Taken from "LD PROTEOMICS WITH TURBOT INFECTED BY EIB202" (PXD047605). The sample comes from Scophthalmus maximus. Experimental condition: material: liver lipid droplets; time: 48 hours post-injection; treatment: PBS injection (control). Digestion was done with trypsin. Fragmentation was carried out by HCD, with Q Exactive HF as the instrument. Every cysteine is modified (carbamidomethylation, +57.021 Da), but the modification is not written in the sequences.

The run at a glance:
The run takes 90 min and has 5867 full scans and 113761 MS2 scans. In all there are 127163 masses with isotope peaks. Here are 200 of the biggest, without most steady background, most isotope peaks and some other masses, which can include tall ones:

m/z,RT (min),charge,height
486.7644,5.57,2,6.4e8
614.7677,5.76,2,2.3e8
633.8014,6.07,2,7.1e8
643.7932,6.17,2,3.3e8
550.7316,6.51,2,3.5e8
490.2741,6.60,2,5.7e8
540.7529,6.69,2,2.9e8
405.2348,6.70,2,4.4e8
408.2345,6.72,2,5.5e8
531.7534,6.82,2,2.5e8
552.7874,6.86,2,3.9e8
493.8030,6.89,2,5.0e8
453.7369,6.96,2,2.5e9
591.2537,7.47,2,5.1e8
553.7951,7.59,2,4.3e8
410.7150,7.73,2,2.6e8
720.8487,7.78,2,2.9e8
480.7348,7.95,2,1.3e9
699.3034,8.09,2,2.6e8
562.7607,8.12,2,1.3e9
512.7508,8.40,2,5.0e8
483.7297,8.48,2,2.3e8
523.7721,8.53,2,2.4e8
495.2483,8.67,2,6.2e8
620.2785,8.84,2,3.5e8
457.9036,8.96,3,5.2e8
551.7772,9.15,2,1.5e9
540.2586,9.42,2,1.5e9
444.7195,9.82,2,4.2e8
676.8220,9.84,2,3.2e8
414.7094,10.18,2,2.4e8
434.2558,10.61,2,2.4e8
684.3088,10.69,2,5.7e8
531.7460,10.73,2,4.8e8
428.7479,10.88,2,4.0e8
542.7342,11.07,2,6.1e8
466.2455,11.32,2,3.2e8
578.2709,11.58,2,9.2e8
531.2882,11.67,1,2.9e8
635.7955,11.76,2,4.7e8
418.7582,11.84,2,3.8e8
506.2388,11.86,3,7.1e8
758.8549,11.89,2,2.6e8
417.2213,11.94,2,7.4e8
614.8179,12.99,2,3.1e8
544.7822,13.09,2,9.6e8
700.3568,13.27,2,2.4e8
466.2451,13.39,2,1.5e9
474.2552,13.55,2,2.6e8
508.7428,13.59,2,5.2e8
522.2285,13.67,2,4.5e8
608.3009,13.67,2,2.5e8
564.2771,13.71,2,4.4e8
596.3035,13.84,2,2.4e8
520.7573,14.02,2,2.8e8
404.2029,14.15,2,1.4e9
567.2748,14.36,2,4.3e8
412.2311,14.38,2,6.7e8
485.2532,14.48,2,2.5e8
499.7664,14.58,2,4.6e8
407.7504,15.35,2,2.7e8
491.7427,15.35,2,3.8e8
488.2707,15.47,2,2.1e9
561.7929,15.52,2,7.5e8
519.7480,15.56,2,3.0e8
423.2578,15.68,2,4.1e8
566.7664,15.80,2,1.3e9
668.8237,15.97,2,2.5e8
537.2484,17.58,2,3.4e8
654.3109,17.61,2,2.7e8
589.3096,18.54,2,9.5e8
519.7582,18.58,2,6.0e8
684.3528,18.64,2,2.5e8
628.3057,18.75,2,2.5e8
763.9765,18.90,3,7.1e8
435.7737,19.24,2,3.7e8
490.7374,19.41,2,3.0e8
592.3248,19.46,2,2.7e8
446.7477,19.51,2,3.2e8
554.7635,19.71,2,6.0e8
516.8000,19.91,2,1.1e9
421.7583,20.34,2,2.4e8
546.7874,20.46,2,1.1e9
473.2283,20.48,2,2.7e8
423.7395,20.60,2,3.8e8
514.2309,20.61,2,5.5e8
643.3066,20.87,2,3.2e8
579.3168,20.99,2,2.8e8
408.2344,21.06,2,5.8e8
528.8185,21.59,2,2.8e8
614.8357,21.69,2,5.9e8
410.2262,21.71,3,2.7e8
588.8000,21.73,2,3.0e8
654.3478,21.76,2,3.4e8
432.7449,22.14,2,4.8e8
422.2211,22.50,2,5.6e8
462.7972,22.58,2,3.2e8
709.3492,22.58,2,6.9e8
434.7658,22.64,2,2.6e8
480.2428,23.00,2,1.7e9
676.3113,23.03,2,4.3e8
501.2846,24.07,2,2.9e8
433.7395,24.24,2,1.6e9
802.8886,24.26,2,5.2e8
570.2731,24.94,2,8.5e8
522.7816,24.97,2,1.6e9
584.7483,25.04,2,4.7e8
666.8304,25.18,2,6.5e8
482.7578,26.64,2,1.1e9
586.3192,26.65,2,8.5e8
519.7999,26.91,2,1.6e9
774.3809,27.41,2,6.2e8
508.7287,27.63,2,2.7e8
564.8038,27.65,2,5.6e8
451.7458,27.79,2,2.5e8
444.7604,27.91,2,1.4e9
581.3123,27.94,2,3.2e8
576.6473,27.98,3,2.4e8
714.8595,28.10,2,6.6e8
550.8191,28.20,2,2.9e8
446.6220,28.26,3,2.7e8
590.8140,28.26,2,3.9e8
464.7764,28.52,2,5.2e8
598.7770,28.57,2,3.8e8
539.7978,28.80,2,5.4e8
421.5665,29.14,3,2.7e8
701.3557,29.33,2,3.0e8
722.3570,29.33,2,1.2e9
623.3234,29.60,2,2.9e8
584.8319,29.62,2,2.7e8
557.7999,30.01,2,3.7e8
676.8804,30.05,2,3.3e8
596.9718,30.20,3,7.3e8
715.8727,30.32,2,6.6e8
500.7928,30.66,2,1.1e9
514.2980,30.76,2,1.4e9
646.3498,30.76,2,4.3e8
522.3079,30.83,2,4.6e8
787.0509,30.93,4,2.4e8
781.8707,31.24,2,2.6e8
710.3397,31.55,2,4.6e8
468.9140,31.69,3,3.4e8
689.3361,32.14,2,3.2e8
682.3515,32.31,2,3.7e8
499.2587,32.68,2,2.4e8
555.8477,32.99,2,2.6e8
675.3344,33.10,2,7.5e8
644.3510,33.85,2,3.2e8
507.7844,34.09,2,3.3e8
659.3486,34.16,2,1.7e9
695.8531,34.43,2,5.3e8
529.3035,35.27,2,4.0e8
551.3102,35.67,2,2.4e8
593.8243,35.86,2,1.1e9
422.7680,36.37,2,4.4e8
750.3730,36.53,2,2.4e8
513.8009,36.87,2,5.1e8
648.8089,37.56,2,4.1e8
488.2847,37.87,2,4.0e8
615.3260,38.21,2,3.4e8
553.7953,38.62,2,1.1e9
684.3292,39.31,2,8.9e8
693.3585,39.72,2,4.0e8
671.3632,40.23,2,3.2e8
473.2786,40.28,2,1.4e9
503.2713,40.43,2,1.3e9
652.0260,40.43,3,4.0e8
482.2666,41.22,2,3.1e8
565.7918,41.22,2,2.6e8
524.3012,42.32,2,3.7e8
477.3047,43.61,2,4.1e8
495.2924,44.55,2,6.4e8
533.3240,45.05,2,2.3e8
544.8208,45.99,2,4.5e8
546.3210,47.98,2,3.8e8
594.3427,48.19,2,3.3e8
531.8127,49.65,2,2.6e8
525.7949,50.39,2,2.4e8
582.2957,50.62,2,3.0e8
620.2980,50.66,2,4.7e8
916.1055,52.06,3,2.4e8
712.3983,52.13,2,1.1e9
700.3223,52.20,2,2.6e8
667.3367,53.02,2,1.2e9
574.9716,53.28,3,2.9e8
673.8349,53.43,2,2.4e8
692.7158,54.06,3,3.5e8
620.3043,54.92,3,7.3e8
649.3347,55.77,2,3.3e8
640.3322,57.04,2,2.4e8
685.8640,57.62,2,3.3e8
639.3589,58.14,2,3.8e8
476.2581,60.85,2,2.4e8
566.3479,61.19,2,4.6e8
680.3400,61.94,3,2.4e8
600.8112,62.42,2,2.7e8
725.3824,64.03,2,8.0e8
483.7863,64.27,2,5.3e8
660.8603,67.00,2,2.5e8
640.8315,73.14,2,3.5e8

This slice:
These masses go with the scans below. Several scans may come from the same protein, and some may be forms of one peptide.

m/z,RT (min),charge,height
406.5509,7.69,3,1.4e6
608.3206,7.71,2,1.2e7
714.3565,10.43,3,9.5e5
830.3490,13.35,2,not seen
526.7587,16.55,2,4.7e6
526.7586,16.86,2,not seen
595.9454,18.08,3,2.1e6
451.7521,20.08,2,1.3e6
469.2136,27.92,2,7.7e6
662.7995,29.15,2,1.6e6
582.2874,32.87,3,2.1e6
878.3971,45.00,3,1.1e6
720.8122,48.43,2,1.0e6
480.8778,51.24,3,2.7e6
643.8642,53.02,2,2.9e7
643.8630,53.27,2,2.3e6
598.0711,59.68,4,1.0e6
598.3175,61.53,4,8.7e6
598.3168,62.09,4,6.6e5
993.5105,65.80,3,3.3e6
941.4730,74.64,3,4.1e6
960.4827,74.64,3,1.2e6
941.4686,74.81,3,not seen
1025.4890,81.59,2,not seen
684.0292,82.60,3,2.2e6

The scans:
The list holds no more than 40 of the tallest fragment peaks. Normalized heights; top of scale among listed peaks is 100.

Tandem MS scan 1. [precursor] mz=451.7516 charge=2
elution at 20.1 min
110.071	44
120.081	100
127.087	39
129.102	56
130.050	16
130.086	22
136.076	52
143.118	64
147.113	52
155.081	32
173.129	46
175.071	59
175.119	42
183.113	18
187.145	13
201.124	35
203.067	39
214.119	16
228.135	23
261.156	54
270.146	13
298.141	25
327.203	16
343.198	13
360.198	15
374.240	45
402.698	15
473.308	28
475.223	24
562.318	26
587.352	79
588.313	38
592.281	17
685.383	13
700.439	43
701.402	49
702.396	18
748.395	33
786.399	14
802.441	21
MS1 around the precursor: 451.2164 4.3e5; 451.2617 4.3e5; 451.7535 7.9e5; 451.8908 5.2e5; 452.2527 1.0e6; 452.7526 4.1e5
What it could be:
#1 DSLNVLNK	high, 99%
Protein: Prefoldin subunit 5 (F2P81_012779, A0A6A4SVD4)
Ions assigned: 129.102: y1-H2O; 130.086: y1-NH3; 147.113: y1; 175.071: a2; 203.067: b2; 261.156: y2; 298.141: b3-H2O; 327.203: LNV internal; 374.240: y3; 473.308: y4; 587.352: y5; 700.439: y6

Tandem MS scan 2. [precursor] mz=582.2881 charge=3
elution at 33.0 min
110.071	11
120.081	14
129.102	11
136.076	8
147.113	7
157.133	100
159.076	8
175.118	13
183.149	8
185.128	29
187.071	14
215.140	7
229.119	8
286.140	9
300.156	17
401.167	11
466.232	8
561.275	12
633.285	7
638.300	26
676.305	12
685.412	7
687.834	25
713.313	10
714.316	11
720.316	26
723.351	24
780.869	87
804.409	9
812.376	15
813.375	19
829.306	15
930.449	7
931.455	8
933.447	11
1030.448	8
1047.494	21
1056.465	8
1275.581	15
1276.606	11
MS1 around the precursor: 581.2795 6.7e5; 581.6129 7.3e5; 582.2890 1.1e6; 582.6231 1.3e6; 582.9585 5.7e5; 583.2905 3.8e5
What it could be:
#1 ALDAVDLNEKDEWAR	high, 99%
Protein: C1GALT1 specific chaperone 1 (C1GALT1C1, A0A2U9C6Z0)
Ions assigned: 157.133: a2; 159.076: DA-CO internal; 175.118: y1; 185.128: b2; 187.071: DA internal; 229.119: LD internal; 286.140: DAV internal; 300.156: b3; 401.167: DAVD internal; 561.275: y4; 638.300: y10 2+; 676.305: y5; 687.834: y11 2+; 723.351: y12 2+; 780.869: y13 2+; 804.409: y6; 933.447: y7; 1030.448: y8-NH3; 1047.494: y8; 1275.581: y10

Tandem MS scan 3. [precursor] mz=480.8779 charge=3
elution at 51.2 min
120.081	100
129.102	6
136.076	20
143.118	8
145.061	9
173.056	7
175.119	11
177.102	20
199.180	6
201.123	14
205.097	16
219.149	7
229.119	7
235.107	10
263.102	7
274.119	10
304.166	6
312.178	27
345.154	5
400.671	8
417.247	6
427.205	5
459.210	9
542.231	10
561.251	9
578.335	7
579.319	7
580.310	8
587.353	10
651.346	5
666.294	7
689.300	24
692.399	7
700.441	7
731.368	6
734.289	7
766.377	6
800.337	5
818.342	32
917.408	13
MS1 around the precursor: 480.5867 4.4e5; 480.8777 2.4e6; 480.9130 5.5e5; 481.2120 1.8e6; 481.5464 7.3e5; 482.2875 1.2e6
What it could be:
#1 N(deam)GFGFVEFDDHR	high, 98%
Protein: Serine/arginine-rich splicing factor 5 (F2P81_003094, A0A6A4T8P9)
Ions assigned: 120.081: Imm-F; 145.061: a2; 173.056: b2; 175.119: y1; 177.102: GF-CO internal; 201.123: VE-CO internal; 205.097: GF internal; 229.119: VE internal; 235.107: FD-CO internal; 263.102: FD internal; 304.166: GFV internal; 312.178: y2; 345.154: y5 2+; 400.671: y6-H2O 2+; 427.205: y3; 459.210: y7 2+; 542.231: y4; 561.251: y9 2+; 689.300: y5; 800.337: y6-H2O; 818.342: y6; 917.408: y7

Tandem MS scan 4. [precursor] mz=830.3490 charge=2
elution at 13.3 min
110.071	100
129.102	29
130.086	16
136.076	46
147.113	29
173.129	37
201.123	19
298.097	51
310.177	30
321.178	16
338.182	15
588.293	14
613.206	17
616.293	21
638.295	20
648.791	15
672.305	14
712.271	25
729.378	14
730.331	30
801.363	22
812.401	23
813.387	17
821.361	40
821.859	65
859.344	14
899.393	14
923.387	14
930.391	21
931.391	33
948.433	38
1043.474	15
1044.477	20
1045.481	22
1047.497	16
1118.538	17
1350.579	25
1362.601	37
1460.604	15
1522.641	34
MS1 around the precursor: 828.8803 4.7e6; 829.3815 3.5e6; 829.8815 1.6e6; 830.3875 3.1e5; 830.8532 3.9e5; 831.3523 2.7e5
What it could be:
#1 HCDEAVFYTSESSK	high, 99%
Protein: C1GALT1 specific chaperone 1 (C1GALT1C1, A0A2U9C6Z0)
Ions assigned: 110.071: Imm-H; 129.102: y1-H2O; 130.086: y1-NH3; 136.076: Imm-Y; 147.113: y1; 298.097: b2; 321.178: y3; 613.206: b5; 638.295: y6; 712.271: b6; 801.363: y7; 859.344: b7; 948.433: y8; 1047.497: y9; 1118.538: y10; 1362.601: y12; 1522.641: y13

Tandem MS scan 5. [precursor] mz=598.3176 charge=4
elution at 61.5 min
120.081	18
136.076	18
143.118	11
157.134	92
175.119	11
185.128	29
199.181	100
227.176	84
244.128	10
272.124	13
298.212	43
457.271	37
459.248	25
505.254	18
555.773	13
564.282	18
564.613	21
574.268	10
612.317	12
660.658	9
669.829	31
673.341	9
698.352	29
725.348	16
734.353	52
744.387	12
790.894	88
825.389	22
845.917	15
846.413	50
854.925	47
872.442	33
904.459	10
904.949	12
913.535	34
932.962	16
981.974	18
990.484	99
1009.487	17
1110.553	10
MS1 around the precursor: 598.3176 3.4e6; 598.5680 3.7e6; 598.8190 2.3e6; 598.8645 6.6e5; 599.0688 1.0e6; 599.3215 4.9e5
What it could be:
#1 ILAIN(deam)GVQLEDLTHGAAVDHFR	high, 98%
Protein: Serine/arginine-rich splicing factor 5 (F2P81_003094, A0A6A4T8P9)
Ions assigned: 120.081: Imm-F; 157.134: LA-CO internal; 175.119: y1; 185.128: LA internal; 199.181: a2; 227.176: b2; 272.124: N(deam)GV internal; 298.212: b3; 459.248: y3; 505.254: y9 2+; 555.773: y10 2+; 574.268: y4; 612.317: y11 2+; 660.658: y18 3+; 669.829: y12 2+; 673.341: y5; 698.352: y19 3+; 725.348: y13-H2O 2+; 734.353: y13 2+; 744.387: y6; 790.894: y14 2+; 845.917: y15-H2O 2+; 846.413: y15-NH3 2+; 854.925: y15 2+; 872.442: y8; 904.459: y16 2+; 932.962: y17 2+; 981.974: y18-NH3 2+; 990.484: y18 2+; 1009.487: y9; 1110.553: y10

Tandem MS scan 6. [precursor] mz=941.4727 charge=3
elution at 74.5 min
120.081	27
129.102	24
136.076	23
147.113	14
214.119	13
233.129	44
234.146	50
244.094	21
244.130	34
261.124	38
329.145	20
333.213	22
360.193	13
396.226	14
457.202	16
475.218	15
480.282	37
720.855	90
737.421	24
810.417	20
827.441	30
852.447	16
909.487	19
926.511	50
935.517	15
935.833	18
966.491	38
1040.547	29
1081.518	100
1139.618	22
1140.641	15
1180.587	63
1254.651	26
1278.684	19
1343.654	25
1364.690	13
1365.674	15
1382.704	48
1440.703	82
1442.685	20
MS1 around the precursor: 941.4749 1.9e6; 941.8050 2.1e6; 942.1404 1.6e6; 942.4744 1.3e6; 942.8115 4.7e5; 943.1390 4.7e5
What it could be:
#1 GPAGLGFNIVGGVDQPYVDNDSGIFVSK	high, 99%
Protein: Serine/arginine-rich splicing factor 5 (F2P81_003094, A0A6A4T8P9)
Ions assigned: 120.081: Imm-F; 129.102: y1-H2O; 136.076: Imm-Y; 147.113: y1; 214.119: VGG internal; 233.129: PY-CO internal; 234.146: y2; 244.094: DQ internal; 261.124: PY internal; 329.145: VDN internal; 333.213: y3; 360.193: PYV internal; 396.226: b5; 475.218: PYVD internal; 480.282: y4; 720.855: y13 2+; 737.421: y7; 810.417: b9-NH3; 827.441: b9; 852.447: y8; 909.487: b10-NH3; 926.511: b10; 966.491: y9; 1040.547: b12; 1081.518: y10; 1139.618: b13; 1180.587: y11; 1254.651: b14; 1343.654: y12; 1364.690: b15-H2O; 1365.674: b15-NH3; 1382.704: b15; 1440.703: y13

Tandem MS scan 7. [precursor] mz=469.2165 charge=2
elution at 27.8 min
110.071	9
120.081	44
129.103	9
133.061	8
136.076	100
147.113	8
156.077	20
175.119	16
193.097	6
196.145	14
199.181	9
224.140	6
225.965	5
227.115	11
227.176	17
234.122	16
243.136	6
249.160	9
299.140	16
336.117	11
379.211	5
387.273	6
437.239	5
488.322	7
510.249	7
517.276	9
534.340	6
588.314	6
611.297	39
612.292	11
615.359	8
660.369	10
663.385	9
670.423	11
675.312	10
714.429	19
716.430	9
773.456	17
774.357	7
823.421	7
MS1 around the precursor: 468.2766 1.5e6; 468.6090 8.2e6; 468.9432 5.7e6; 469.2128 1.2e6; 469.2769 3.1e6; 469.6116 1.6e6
What it could be:
#1 YYTMFGR	fairly high, 90%
Protein: Bifunctional glutamate/proline--tRNA ligase (SMAX5B_013122, A0A2U9BDV6)
Ions assigned: 120.081: Imm-F; 136.076: Imm-Y; 175.119: y1; 299.140: a2; 379.211: y3; 510.249: y4; 611.297: y5; 774.357: y6

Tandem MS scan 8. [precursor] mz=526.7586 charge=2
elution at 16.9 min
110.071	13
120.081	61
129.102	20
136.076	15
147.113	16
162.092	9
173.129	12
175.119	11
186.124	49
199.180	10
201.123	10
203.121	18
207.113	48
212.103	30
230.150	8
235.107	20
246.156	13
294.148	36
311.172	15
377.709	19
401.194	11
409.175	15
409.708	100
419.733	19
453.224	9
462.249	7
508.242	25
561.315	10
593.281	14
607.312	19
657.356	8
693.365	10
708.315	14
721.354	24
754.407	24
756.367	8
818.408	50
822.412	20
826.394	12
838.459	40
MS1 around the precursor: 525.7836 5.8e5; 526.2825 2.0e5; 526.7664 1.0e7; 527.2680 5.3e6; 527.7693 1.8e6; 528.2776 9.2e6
What it could be:
#1 FSPNVVDM(ox)K	high, 99%
Protein: Serine/arginine-rich splicing factor 5 (F2P81_003094, A0A6A4T8P9)
Ions assigned: 120.081: Imm-F; 129.102: y1-H2O; 147.113: y1; 207.113: a2; 212.103: PN internal; 230.150: y2-CH4SO; 235.107: b2; 294.148: y2; 311.172: PNV internal; 377.709: y7-CH4SO 2+; 401.194: y7-NH3 2+; 409.175: y3; 409.708: y7 2+; 453.224: y8 2+; 508.242: y4; 607.312: y5; 657.356: y6-CH4SO; 721.354: y6; 754.407: y7-CH4SO; 818.408: y7

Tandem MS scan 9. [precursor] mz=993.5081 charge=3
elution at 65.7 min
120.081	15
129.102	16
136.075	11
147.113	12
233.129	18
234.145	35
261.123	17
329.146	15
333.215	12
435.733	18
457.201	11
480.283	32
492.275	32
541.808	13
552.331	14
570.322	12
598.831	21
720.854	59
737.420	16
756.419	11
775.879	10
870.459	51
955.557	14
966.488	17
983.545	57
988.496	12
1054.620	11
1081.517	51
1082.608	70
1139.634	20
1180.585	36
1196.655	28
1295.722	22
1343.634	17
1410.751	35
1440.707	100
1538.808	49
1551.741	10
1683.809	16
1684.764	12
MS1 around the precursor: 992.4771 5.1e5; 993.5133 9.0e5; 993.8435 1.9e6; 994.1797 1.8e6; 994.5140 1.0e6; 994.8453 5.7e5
Compared with scan 6, this peptide measures about 156.11 Da heavier. Recurring here: scan 6's y3, y4, y7, y9, y10, y11, y13 and y13 2+. Moved by the same mass: that scan's b5 to 552.331 (b6 here), b9 to 983.545 (b10 here), b10 to 1082.608 (b11 here), b12 to 1196.655 (b13 here), b13 to 1295.722 (b14 here).
What it could be:
#1 RGPAGLGFNIVGGVDQPYVDNDSGIFVSK	high, 99%
Protein: Serine/arginine-rich splicing factor 5 (F2P81_003094, A0A6A4T8P9)
Ions assigned: 120.081: Imm-F; 129.102: y1-H2O; 136.075: Imm-Y; 147.113: y1; 233.129: PY-CO internal; 234.145: y2; 261.123: PY internal; 329.146: VDN internal; 333.215: y3; 435.733: b9 2+; 480.283: y4; 492.275: b10 2+; 541.808: b11 2+; 552.331: b6; 570.322: b12 2+; 598.831: b13 2+; 720.854: y13 2+; 737.420: y7; 756.419: b8; 775.879: y14-H2O 2+; 870.459: b9; 966.488: y9; 983.545: b10; 1054.620: a11; 1081.517: y10; 1082.608: b11; 1139.634: b12; 1180.585: y11; 1196.655: b13; 1295.722: b14; 1410.751: b15; 1440.707: y13; 1538.808: b16; 1551.741: y14-NH3

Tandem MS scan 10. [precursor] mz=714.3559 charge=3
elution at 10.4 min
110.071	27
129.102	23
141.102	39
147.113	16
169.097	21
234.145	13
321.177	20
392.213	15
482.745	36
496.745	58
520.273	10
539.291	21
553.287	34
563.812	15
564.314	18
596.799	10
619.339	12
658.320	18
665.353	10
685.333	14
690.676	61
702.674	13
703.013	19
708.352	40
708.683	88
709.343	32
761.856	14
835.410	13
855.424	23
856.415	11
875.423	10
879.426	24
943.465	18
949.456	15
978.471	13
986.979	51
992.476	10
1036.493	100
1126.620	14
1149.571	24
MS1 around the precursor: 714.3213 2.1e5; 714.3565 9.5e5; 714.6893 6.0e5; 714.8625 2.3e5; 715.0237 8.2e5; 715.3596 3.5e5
What it could be:
#1 APSKDELNHLSNSEVQASSK	high, 99%
Protein: C1GALT1 specific chaperone 1 (C1GALT1C1, A0A2U9C6Z0)
Ions assigned: 110.071: Imm-H; 129.102: y1-H2O; 141.102: a2; 147.113: y1; 169.097: b2; 234.145: y2; 321.177: y3; 392.213: y4; 496.745: b9 2+; 520.273: y5; 553.287: b10 2+; 596.799: b11 2+; 619.339: y6; 658.320: y18 3+; 690.676: y19 3+; 708.352: precursor-H2O 3+; 708.683: precursor-NH3 3+; 761.856: b14 2+; 835.410: y8; 855.424: b8; 875.423: b16 2+; 879.426: y16 2+; 943.465: y17 2+; 949.456: y9; 978.471: y18-NH3 2+; 986.979: y18 2+; 992.476: b9; 1036.493: y10; 1149.571: y11

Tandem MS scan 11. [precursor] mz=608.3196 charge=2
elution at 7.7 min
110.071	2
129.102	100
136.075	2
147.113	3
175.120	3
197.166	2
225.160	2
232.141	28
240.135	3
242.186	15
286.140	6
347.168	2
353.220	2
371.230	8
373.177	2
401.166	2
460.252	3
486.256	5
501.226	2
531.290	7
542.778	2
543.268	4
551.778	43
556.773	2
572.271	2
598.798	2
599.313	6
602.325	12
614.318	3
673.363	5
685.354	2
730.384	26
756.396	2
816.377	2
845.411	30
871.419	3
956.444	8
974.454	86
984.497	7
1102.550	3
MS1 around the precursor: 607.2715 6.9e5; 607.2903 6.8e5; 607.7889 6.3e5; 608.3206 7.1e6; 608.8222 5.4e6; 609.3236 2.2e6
What it could be:
#1 IKEDGAAALDGR	high, 99%
Protein: Serine/arginine-rich splicing factor 5 (F2P81_003094, A0A6A4T8P9)
Ions assigned: 175.120: y1; 225.160: b2-NH3; 232.141: y2; 242.186: b2; 286.140: LDG internal; 347.168: y3; 353.220: b3-H2O; 371.230: b3; 460.252: y4; 486.256: b4; 531.290: y5; 542.778: y11-H2O 2+; 551.778: y11 2+; 599.313: precursor-H2O 2+; 602.325: y6; 614.318: b6; 673.363: y7; 685.354: b7; 730.384: y8; 756.396: b8; 845.411: y9; 956.444: y10-H2O; 974.454: y10; 984.497: b10; 1102.550: y11

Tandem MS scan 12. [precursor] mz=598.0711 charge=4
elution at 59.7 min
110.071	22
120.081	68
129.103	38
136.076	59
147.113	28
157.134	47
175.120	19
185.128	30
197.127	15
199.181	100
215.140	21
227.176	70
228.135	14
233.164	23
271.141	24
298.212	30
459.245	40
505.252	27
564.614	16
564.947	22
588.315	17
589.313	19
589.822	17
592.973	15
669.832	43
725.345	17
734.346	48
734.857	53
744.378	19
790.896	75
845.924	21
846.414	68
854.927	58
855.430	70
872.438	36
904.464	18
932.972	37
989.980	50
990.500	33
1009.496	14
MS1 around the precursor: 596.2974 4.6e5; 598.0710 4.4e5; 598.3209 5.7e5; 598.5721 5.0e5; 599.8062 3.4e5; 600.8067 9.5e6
Relative to scan 5, the neutral mass is about 0.99 Da lighter. The peaks in common include that scan's y9, y9 2+, y12 2+, y13 2+, y14 2+, y15 2+, y16 2+ and y17 2+. Moved by the same mass, divided by the ion's charge: scan 5's y18 2+ to 989.980.
What it could be:
#1 ILAINGVQLEDLTHGAAVDHFR	high, 99%
Protein: Serine/arginine-rich splicing factor 5 (F2P81_003094, A0A6A4T8P9)
Ions assigned: 110.071: Imm-H; 120.081: Imm-F; 157.134: LA-CO internal; 175.120: y1; 185.128: LA internal; 197.127: LT-H2O internal; 199.181: a2; 215.140: LT internal; 227.176: b2; 228.135: IN internal; 271.141: NGV internal; 298.212: b3; 459.245: y3; 505.252: y9 2+; 669.832: y12 2+; 725.345: y13-H2O 2+; 734.346: y13 2+; 744.378: y6; 790.896: y14 2+; 845.924: y15-H2O 2+; 846.414: y15-NH3 2+; 854.927: y15 2+; 855.430: y15 2+ iso1; 872.438: y8; 904.464: y16 2+; 932.972: y17 2+; 989.980: y18 2+; 1009.496: y9

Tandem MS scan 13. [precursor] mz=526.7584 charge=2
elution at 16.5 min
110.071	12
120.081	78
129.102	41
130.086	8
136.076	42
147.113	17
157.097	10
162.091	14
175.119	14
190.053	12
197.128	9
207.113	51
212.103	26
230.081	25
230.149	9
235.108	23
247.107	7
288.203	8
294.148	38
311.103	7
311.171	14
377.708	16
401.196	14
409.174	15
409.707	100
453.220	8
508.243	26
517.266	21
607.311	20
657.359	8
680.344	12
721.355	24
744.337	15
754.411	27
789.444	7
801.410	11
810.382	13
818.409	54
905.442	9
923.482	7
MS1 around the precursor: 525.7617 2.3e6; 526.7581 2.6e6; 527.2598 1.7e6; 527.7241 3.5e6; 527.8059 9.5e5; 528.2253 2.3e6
The same precursor as scan 8 and at about the same time. Shared peaks include scan 8's y2, y3, y4, y5, y6, y7, y7 2+ and y8 2+.
What it could be:
#1 FSPNVVDM(ox)K	high, 99%
Protein: Serine/arginine-rich splicing factor 5 (F2P81_003094, A0A6A4T8P9)
Ions assigned: 120.081: Imm-F; 129.102: y1-H2O; 130.086: y1-NH3; 147.113: y1; 207.113: a2; 212.103: PN internal; 230.149: y2-CH4SO; 235.108: b2; 294.148: y2; 311.171: PNV internal; 377.708: y7-CH4SO 2+; 401.196: y7-NH3 2+; 409.174: y3; 409.707: y7 2+; 453.220: y8 2+; 508.243: y4; 607.311: y5; 657.359: y6-CH4SO; 721.355: y6; 754.411: y7-CH4SO; 818.409: y7; 905.442: y8

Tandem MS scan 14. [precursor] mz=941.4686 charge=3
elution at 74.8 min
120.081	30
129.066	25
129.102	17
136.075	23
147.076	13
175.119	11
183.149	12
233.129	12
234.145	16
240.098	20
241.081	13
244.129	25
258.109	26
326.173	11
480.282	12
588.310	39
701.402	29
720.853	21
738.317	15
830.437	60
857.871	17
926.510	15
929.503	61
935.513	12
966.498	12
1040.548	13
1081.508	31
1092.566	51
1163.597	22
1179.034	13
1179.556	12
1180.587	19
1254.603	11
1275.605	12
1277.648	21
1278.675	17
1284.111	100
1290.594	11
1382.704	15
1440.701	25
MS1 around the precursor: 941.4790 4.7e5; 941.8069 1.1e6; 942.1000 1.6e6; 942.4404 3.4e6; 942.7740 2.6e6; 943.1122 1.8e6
The same precursor as scan 6 and at about the same time. The peaks in common include scan 6's b15, y2, y4, y9, y10, y11, y13 and y13 2+.
What it could be:
#1 GPAGLGFNIVGGVDQPYVDNDSGIFVSK	fairly high, 90%
Protein: Serine/arginine-rich splicing factor 5 (F2P81_003094, A0A6A4T8P9)
Ions assigned: 120.081: Imm-F; 129.102: y1-H2O; 136.075: Imm-Y; 234.145: y2; 480.282: y4; 720.853: y13 2+; 926.510: b10; 966.498: y9; 1040.548: b12; 1081.508: y10; 1180.587: y11; 1382.704: b15; 1440.701: y13

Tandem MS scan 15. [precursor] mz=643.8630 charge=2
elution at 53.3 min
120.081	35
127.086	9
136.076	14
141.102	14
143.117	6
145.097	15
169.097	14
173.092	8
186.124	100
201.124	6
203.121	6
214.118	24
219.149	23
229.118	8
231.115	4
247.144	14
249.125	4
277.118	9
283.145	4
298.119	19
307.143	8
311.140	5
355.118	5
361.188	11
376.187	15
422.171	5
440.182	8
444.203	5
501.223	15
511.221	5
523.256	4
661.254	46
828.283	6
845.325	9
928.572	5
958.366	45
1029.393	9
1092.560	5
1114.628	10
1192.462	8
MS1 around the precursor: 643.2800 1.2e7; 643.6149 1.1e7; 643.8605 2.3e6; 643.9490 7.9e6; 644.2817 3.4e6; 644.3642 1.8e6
What it could be:
#1 TAGEDVELLVLK	low, 60%
Protein: Serine/arginine-rich splicing factor 5 (F2P81_003094, A0A6A4T8P9), if the peptide is right
Ions assigned: 145.097: a2; 173.092: b2; 928.572: y8; 1114.628: y10

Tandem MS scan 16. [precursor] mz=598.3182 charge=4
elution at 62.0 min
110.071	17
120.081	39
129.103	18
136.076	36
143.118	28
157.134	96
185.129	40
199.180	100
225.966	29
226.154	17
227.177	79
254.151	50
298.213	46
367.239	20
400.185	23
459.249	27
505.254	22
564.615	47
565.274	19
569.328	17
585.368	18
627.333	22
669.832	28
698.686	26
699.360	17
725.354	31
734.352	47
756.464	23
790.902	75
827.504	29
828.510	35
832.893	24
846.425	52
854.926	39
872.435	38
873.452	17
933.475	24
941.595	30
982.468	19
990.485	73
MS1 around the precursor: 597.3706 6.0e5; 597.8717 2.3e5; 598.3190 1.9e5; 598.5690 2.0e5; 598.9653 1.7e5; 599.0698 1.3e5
The same precursor as scan 5 and at about the same time. Shared peaks include scan 5's y3, y8, y9 2+, y12 2+, y13 2+, y14 2+, y15 2+ and y18 2+.
What it could be:
#1 ILAIN(deam)GVQLEDLTHGAAVDHFR	fairly high, 90%
Protein: Serine/arginine-rich splicing factor 5 (F2P81_003094, A0A6A4T8P9)
Ions assigned: 110.071: Imm-H; 120.081: Imm-F; 157.134: LA-CO internal; 185.129: LA internal; 199.180: a2; 227.177: b2; 298.213: b3; 400.185: N(deam)GVQ internal; 459.249: y3; 505.254: y9 2+; 669.832: y12 2+; 725.354: y13-H2O 2+; 734.352: y13 2+; 790.902: y14 2+; 846.425: y15-NH3 2+; 854.926: y15 2+; 872.435: y8; 990.485: y18 2+

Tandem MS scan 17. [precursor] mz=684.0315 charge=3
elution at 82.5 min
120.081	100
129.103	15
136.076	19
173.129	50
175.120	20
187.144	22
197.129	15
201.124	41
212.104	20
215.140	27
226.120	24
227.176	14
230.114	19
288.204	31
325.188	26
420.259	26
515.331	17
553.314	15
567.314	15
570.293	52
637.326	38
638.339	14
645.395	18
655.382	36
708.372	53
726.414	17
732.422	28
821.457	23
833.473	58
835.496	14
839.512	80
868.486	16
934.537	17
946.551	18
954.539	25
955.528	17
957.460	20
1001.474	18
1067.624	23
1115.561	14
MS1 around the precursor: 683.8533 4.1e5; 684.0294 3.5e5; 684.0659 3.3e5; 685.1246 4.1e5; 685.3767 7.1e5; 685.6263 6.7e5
What it could be:
#1 TQLDQEIEFLTSSIGQLK	fairly high, 90%
Protein: Prefoldin subunit 5 (F2P81_012779, A0A6A4SVD4)
Ions assigned: 120.081: Imm-F; 129.103: y1-H2O; 212.104: b2-H2O; 230.114: b2; 325.188: b3-H2O; 645.395: y6; 732.422: y7; 833.473: y8; 946.551: y9; 957.460: b8
Another precursor seems to contribute: SLLTPLNLEIDPNIQIVR/3 at m/z 683.40, with 175.120: y1; 201.124: b2; 515.331: y4; 839.512: y7; 954.539: y8; 1067.624: y9

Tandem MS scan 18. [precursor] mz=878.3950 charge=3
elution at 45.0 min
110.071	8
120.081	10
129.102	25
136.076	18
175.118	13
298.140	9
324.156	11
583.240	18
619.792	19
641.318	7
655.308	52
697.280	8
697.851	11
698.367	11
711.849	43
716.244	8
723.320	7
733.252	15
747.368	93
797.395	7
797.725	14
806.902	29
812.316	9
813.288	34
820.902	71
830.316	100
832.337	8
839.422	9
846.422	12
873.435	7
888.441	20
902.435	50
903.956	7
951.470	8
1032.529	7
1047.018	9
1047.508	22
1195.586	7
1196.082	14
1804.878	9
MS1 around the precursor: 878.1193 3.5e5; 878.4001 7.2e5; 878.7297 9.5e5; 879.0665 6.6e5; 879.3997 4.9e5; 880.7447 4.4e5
What it could be:
#1 LRPYGHDFHDALAFYPPEGSDND	fairly high, 90%
Protein: C1GALT1 specific chaperone 1 (C1GALT1C1, A0A2U9C6Z0)
Ions assigned: 110.071: Imm-H; 120.081: Imm-F; 136.076: Imm-Y; 324.156: PPE internal; 583.240: PPEGSD internal; 619.792: b10 2+; 655.308: b11 2+; 711.849: b12 2+; 716.244: y7-NH3; 747.368: b13 2+; 813.288: y8-NH3; 820.902: b14 2+; 830.316: y8; 839.422: b7; 902.435: b15 2+

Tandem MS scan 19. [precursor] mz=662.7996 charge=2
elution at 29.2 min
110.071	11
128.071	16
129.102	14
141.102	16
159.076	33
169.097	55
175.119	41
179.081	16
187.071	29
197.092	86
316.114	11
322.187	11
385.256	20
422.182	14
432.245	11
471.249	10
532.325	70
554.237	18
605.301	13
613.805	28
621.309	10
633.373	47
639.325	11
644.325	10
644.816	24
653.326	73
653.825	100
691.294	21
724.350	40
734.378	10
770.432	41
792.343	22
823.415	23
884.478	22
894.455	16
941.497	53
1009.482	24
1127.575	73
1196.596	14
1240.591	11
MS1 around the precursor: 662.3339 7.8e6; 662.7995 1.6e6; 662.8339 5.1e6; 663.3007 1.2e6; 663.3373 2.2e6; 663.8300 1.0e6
What it could be:
#1 DAEDAVYELDGK	high, 99%
Protein: a variant or close relative of Serine/arginine-rich splicing factor 5 (F2P81_003094, A0A6A4T8P9)
Ions assigned: 129.102: y1-H2O; 159.076: a2; 187.071: b2; 316.114: b3; 432.245: y4; 724.350: y6; 823.415: y7; 894.455: y8; 1009.482: y9

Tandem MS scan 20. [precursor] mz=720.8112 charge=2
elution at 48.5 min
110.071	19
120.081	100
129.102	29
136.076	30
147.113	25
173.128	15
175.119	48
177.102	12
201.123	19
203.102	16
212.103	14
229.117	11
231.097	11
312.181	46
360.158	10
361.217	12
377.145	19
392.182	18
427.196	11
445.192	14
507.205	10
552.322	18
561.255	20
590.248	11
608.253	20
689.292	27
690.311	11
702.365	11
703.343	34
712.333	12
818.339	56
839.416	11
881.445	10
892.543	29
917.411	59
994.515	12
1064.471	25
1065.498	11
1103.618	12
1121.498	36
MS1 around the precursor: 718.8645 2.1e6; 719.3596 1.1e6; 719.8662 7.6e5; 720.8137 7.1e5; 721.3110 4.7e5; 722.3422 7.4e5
Same neutral mass as scan 3, in a different charge state, but 3 min earlier. The peaks in common include that scan's y1, y2, y3, y5, y6, y7 and y9 2+.
What it could be:
#1 N(deam)GFGFVEFDDHR	fairly high, 95%
Protein: Serine/arginine-rich splicing factor 5 (F2P81_003094, A0A6A4T8P9)
Ions assigned: 110.071: Imm-H; 120.081: Imm-F; 175.119: y1; 201.123: VE-CO internal; 229.117: VE internal; 312.181: y2; 377.145: b4; 427.196: y3; 561.255: y9 2+; 689.292: y5; 818.339: y6; 917.411: y7; 1064.471: y8; 1121.498: y9

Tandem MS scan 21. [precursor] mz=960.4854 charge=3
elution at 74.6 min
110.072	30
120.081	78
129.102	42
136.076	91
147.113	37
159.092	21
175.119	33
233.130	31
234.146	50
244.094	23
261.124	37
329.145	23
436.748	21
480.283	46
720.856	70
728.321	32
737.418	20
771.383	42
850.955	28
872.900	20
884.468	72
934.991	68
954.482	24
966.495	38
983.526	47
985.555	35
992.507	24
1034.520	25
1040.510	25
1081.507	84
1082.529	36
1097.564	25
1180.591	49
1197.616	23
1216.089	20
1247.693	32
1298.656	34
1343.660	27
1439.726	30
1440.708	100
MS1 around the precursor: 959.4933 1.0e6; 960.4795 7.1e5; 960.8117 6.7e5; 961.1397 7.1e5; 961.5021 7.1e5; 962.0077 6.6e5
What it could be: none found

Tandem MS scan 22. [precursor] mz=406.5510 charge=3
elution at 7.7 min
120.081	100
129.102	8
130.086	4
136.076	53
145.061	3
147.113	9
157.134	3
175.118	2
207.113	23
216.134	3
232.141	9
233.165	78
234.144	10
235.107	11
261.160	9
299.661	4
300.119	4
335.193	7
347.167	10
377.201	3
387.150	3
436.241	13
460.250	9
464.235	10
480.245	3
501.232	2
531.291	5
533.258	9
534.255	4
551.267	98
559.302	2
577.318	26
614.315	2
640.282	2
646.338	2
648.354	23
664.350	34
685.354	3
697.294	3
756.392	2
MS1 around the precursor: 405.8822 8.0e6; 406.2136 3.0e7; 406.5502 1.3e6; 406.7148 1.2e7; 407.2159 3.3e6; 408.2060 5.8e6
What it could be:
#1 IKEDGAAALDGR via the M+2 peak	fairly high, 90%
Protein: Serine/arginine-rich splicing factor 5 (F2P81_003094, A0A6A4T8P9)
Ions assigned: 175.118: y1; 232.141: y2; 347.167: y3; 460.250: y4; 531.291: y5; 614.315: b6; 685.354: b7; 756.392: b8

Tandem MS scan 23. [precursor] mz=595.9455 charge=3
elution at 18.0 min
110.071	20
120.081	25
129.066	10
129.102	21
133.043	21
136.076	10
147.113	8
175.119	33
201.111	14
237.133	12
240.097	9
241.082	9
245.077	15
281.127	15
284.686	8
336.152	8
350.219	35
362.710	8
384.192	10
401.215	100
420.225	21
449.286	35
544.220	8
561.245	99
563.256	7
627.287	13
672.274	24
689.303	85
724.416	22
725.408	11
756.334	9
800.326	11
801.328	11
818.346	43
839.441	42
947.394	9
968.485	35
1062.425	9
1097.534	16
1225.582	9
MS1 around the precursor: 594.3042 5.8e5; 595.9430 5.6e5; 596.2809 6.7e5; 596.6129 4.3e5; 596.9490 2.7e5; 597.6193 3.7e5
What it could be:
#1 LVHVFQDEEQCPER	high, 99%
Protein: C1GALT1 specific chaperone 1 (C1GALT1C1, A0A2U9C6Z0)
Ions assigned: 110.071: Imm-H; 120.081: Imm-F; 133.043: Imm-C(cam); 175.119: y1; 201.111: y3 2+; 237.133: VH internal; 245.077: DE internal; 281.127: y4 2+; 336.152: y5-H2O 2+; 350.219: b3; 362.710: b6 2+; 384.192: y3-NH3; 401.215: y3; 420.225: b7 2+; 449.286: b4; 544.220: y4-NH3; 561.245: y4; 672.274: y5-NH3; 689.303: y5; 724.416: b6; 801.328: y6-NH3; 818.346: y6; 839.441: b7; 947.394: y7; 968.485: b8; 1062.425: y8; 1097.534: b9; 1225.582: b10

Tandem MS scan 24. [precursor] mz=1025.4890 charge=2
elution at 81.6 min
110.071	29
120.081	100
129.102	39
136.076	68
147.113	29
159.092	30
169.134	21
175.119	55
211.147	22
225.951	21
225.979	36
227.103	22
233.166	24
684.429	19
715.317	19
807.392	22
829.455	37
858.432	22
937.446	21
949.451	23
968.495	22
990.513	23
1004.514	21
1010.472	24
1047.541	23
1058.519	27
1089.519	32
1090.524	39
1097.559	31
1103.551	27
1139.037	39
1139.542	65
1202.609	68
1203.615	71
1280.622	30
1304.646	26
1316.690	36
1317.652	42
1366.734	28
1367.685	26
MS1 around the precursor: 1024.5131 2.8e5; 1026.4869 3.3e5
What it could be: unknown

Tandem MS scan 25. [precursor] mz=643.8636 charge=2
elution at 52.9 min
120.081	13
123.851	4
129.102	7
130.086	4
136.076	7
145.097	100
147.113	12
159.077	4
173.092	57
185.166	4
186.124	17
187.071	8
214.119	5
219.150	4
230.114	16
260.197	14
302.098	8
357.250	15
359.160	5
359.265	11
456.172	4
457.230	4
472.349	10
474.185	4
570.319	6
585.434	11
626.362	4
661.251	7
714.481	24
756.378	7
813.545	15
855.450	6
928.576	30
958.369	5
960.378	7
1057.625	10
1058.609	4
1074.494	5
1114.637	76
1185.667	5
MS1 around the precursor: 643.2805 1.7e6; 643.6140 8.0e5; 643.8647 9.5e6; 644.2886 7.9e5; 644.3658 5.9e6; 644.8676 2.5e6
What it could be:
#1 TAGEDVELLVLK	high, 99%
Protein: Serine/arginine-rich splicing factor 5 (F2P81_003094, A0A6A4T8P9)
Ions assigned: 129.102: y1-H2O; 130.086: y1-NH3; 145.097: a2; 147.113: y1; 159.077: GE-CO internal; 173.092: b2; 187.071: GE internal; 230.114: b3; 260.197: y2; 302.098: GED internal; 359.160: b4; 359.265: y3; 456.172: b5-H2O; 457.230: DVEL internal; 472.349: y4; 474.185: b5; 585.434: y5; 714.481: y6; 813.545: y7; 928.576: y8; 1057.625: y9; 1114.637: y10; 1185.667: y11

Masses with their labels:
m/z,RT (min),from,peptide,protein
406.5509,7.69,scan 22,IKEDGAAALDGR via the M+2 peak,Serine/arginine-rich splicing factor 5 (A0A6A4T8P9)
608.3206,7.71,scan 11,IKEDGAAALDGR,Serine/arginine-rich splicing factor 5 (A0A6A4T8P9)
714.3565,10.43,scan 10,APSKDELNHLSNSEVQASSK,C1GALT1C1
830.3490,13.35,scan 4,HCDEAVFYTSESSK,C1GALT1C1
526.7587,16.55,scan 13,FSPNVVDM(ox)K,Serine/arginine-rich splicing factor 5 (A0A6A4T8P9)
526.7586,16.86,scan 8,FSPNVVDM(ox)K,Serine/arginine-rich splicing factor 5 (A0A6A4T8P9)
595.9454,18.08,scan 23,LVHVFQDEEQCPER,C1GALT1C1
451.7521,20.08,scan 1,DSLNVLNK,Prefoldin subunit 5 (A0A6A4SVD4)
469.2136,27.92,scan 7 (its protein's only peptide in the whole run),YYTMFGR,Bifunctional glutamate/proline--tRNA ligase (A0A2U9BDV6) (rests on one peptide)
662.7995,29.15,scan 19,DAEDAVYELDGK,a variant or close relative of Serine/arginine-rich splicing factor 5 (A0A6A4T8P9)
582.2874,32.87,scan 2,ALDAVDLNEKDEWAR,C1GALT1C1
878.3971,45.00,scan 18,LRPYGHDFHDALAFYPPEGSDND,C1GALT1C1
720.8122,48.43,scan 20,N(deam)GFGFVEFDDHR,Serine/arginine-rich splicing factor 5 (A0A6A4T8P9)
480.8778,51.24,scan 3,N(deam)GFGFVEFDDHR,Serine/arginine-rich splicing factor 5 (A0A6A4T8P9)
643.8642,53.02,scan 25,TAGEDVELLVLK,Serine/arginine-rich splicing factor 5 (A0A6A4T8P9)
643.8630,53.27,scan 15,TAGEDVELLVLK (uncertain),"Serine/arginine-rich splicing factor 5 (A0A6A4T8P9), if the peptide is right"
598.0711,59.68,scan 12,ILAINGVQLEDLTHGAAVDHFR,Serine/arginine-rich splicing factor 5 (A0A6A4T8P9)
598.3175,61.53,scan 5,ILAIN(deam)GVQLEDLTHGAAVDHFR,Serine/arginine-rich splicing factor 5 (A0A6A4T8P9)
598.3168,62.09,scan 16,ILAIN(deam)GVQLEDLTHGAAVDHFR,Serine/arginine-rich splicing factor 5 (A0A6A4T8P9)
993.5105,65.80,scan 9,RGPAGLGFNIVGGVDQPYVDNDSGIFVSK,Serine/arginine-rich splicing factor 5 (A0A6A4T8P9)
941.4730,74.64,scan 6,GPAGLGFNIVGGVDQPYVDNDSGIFVSK,Serine/arginine-rich splicing factor 5 (A0A6A4T8P9)
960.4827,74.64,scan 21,not assigned,-
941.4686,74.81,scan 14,GPAGLGFNIVGGVDQPYVDNDSGIFVSK,Serine/arginine-rich splicing factor 5 (A0A6A4T8P9)
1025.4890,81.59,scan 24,not assigned,-
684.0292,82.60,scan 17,TQLDQEIEFLTSSIGQLK,Prefoldin subunit 5 (A0A6A4SVD4)

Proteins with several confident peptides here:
- Scans 1 and 17: 2 peptides of Prefoldin subunit 5 (F2P81_012779, A0A6A4SVD4). These scans cover residues 18-35 and 46-53 of its 820 residues.
- Scans 2, 4, 10, 18 and 23: 5 peptides of C1GALT1 specific chaperone 1 (C1GALT1C1, A0A2U9C6Z0). These scans cover residues 46-65, 93-121, 196-209 and 295-317 of its 317 residues.
- Scans 3, 5, 6, 8, 9, 11, 12, 13, 14, 16, 19, 20, 22 and 25: 8 peptides of Serine/arginine-rich splicing factor 5 (F2P81_003094, A0A6A4T8P9) or of its close relatives. Scan 15 may belong here too.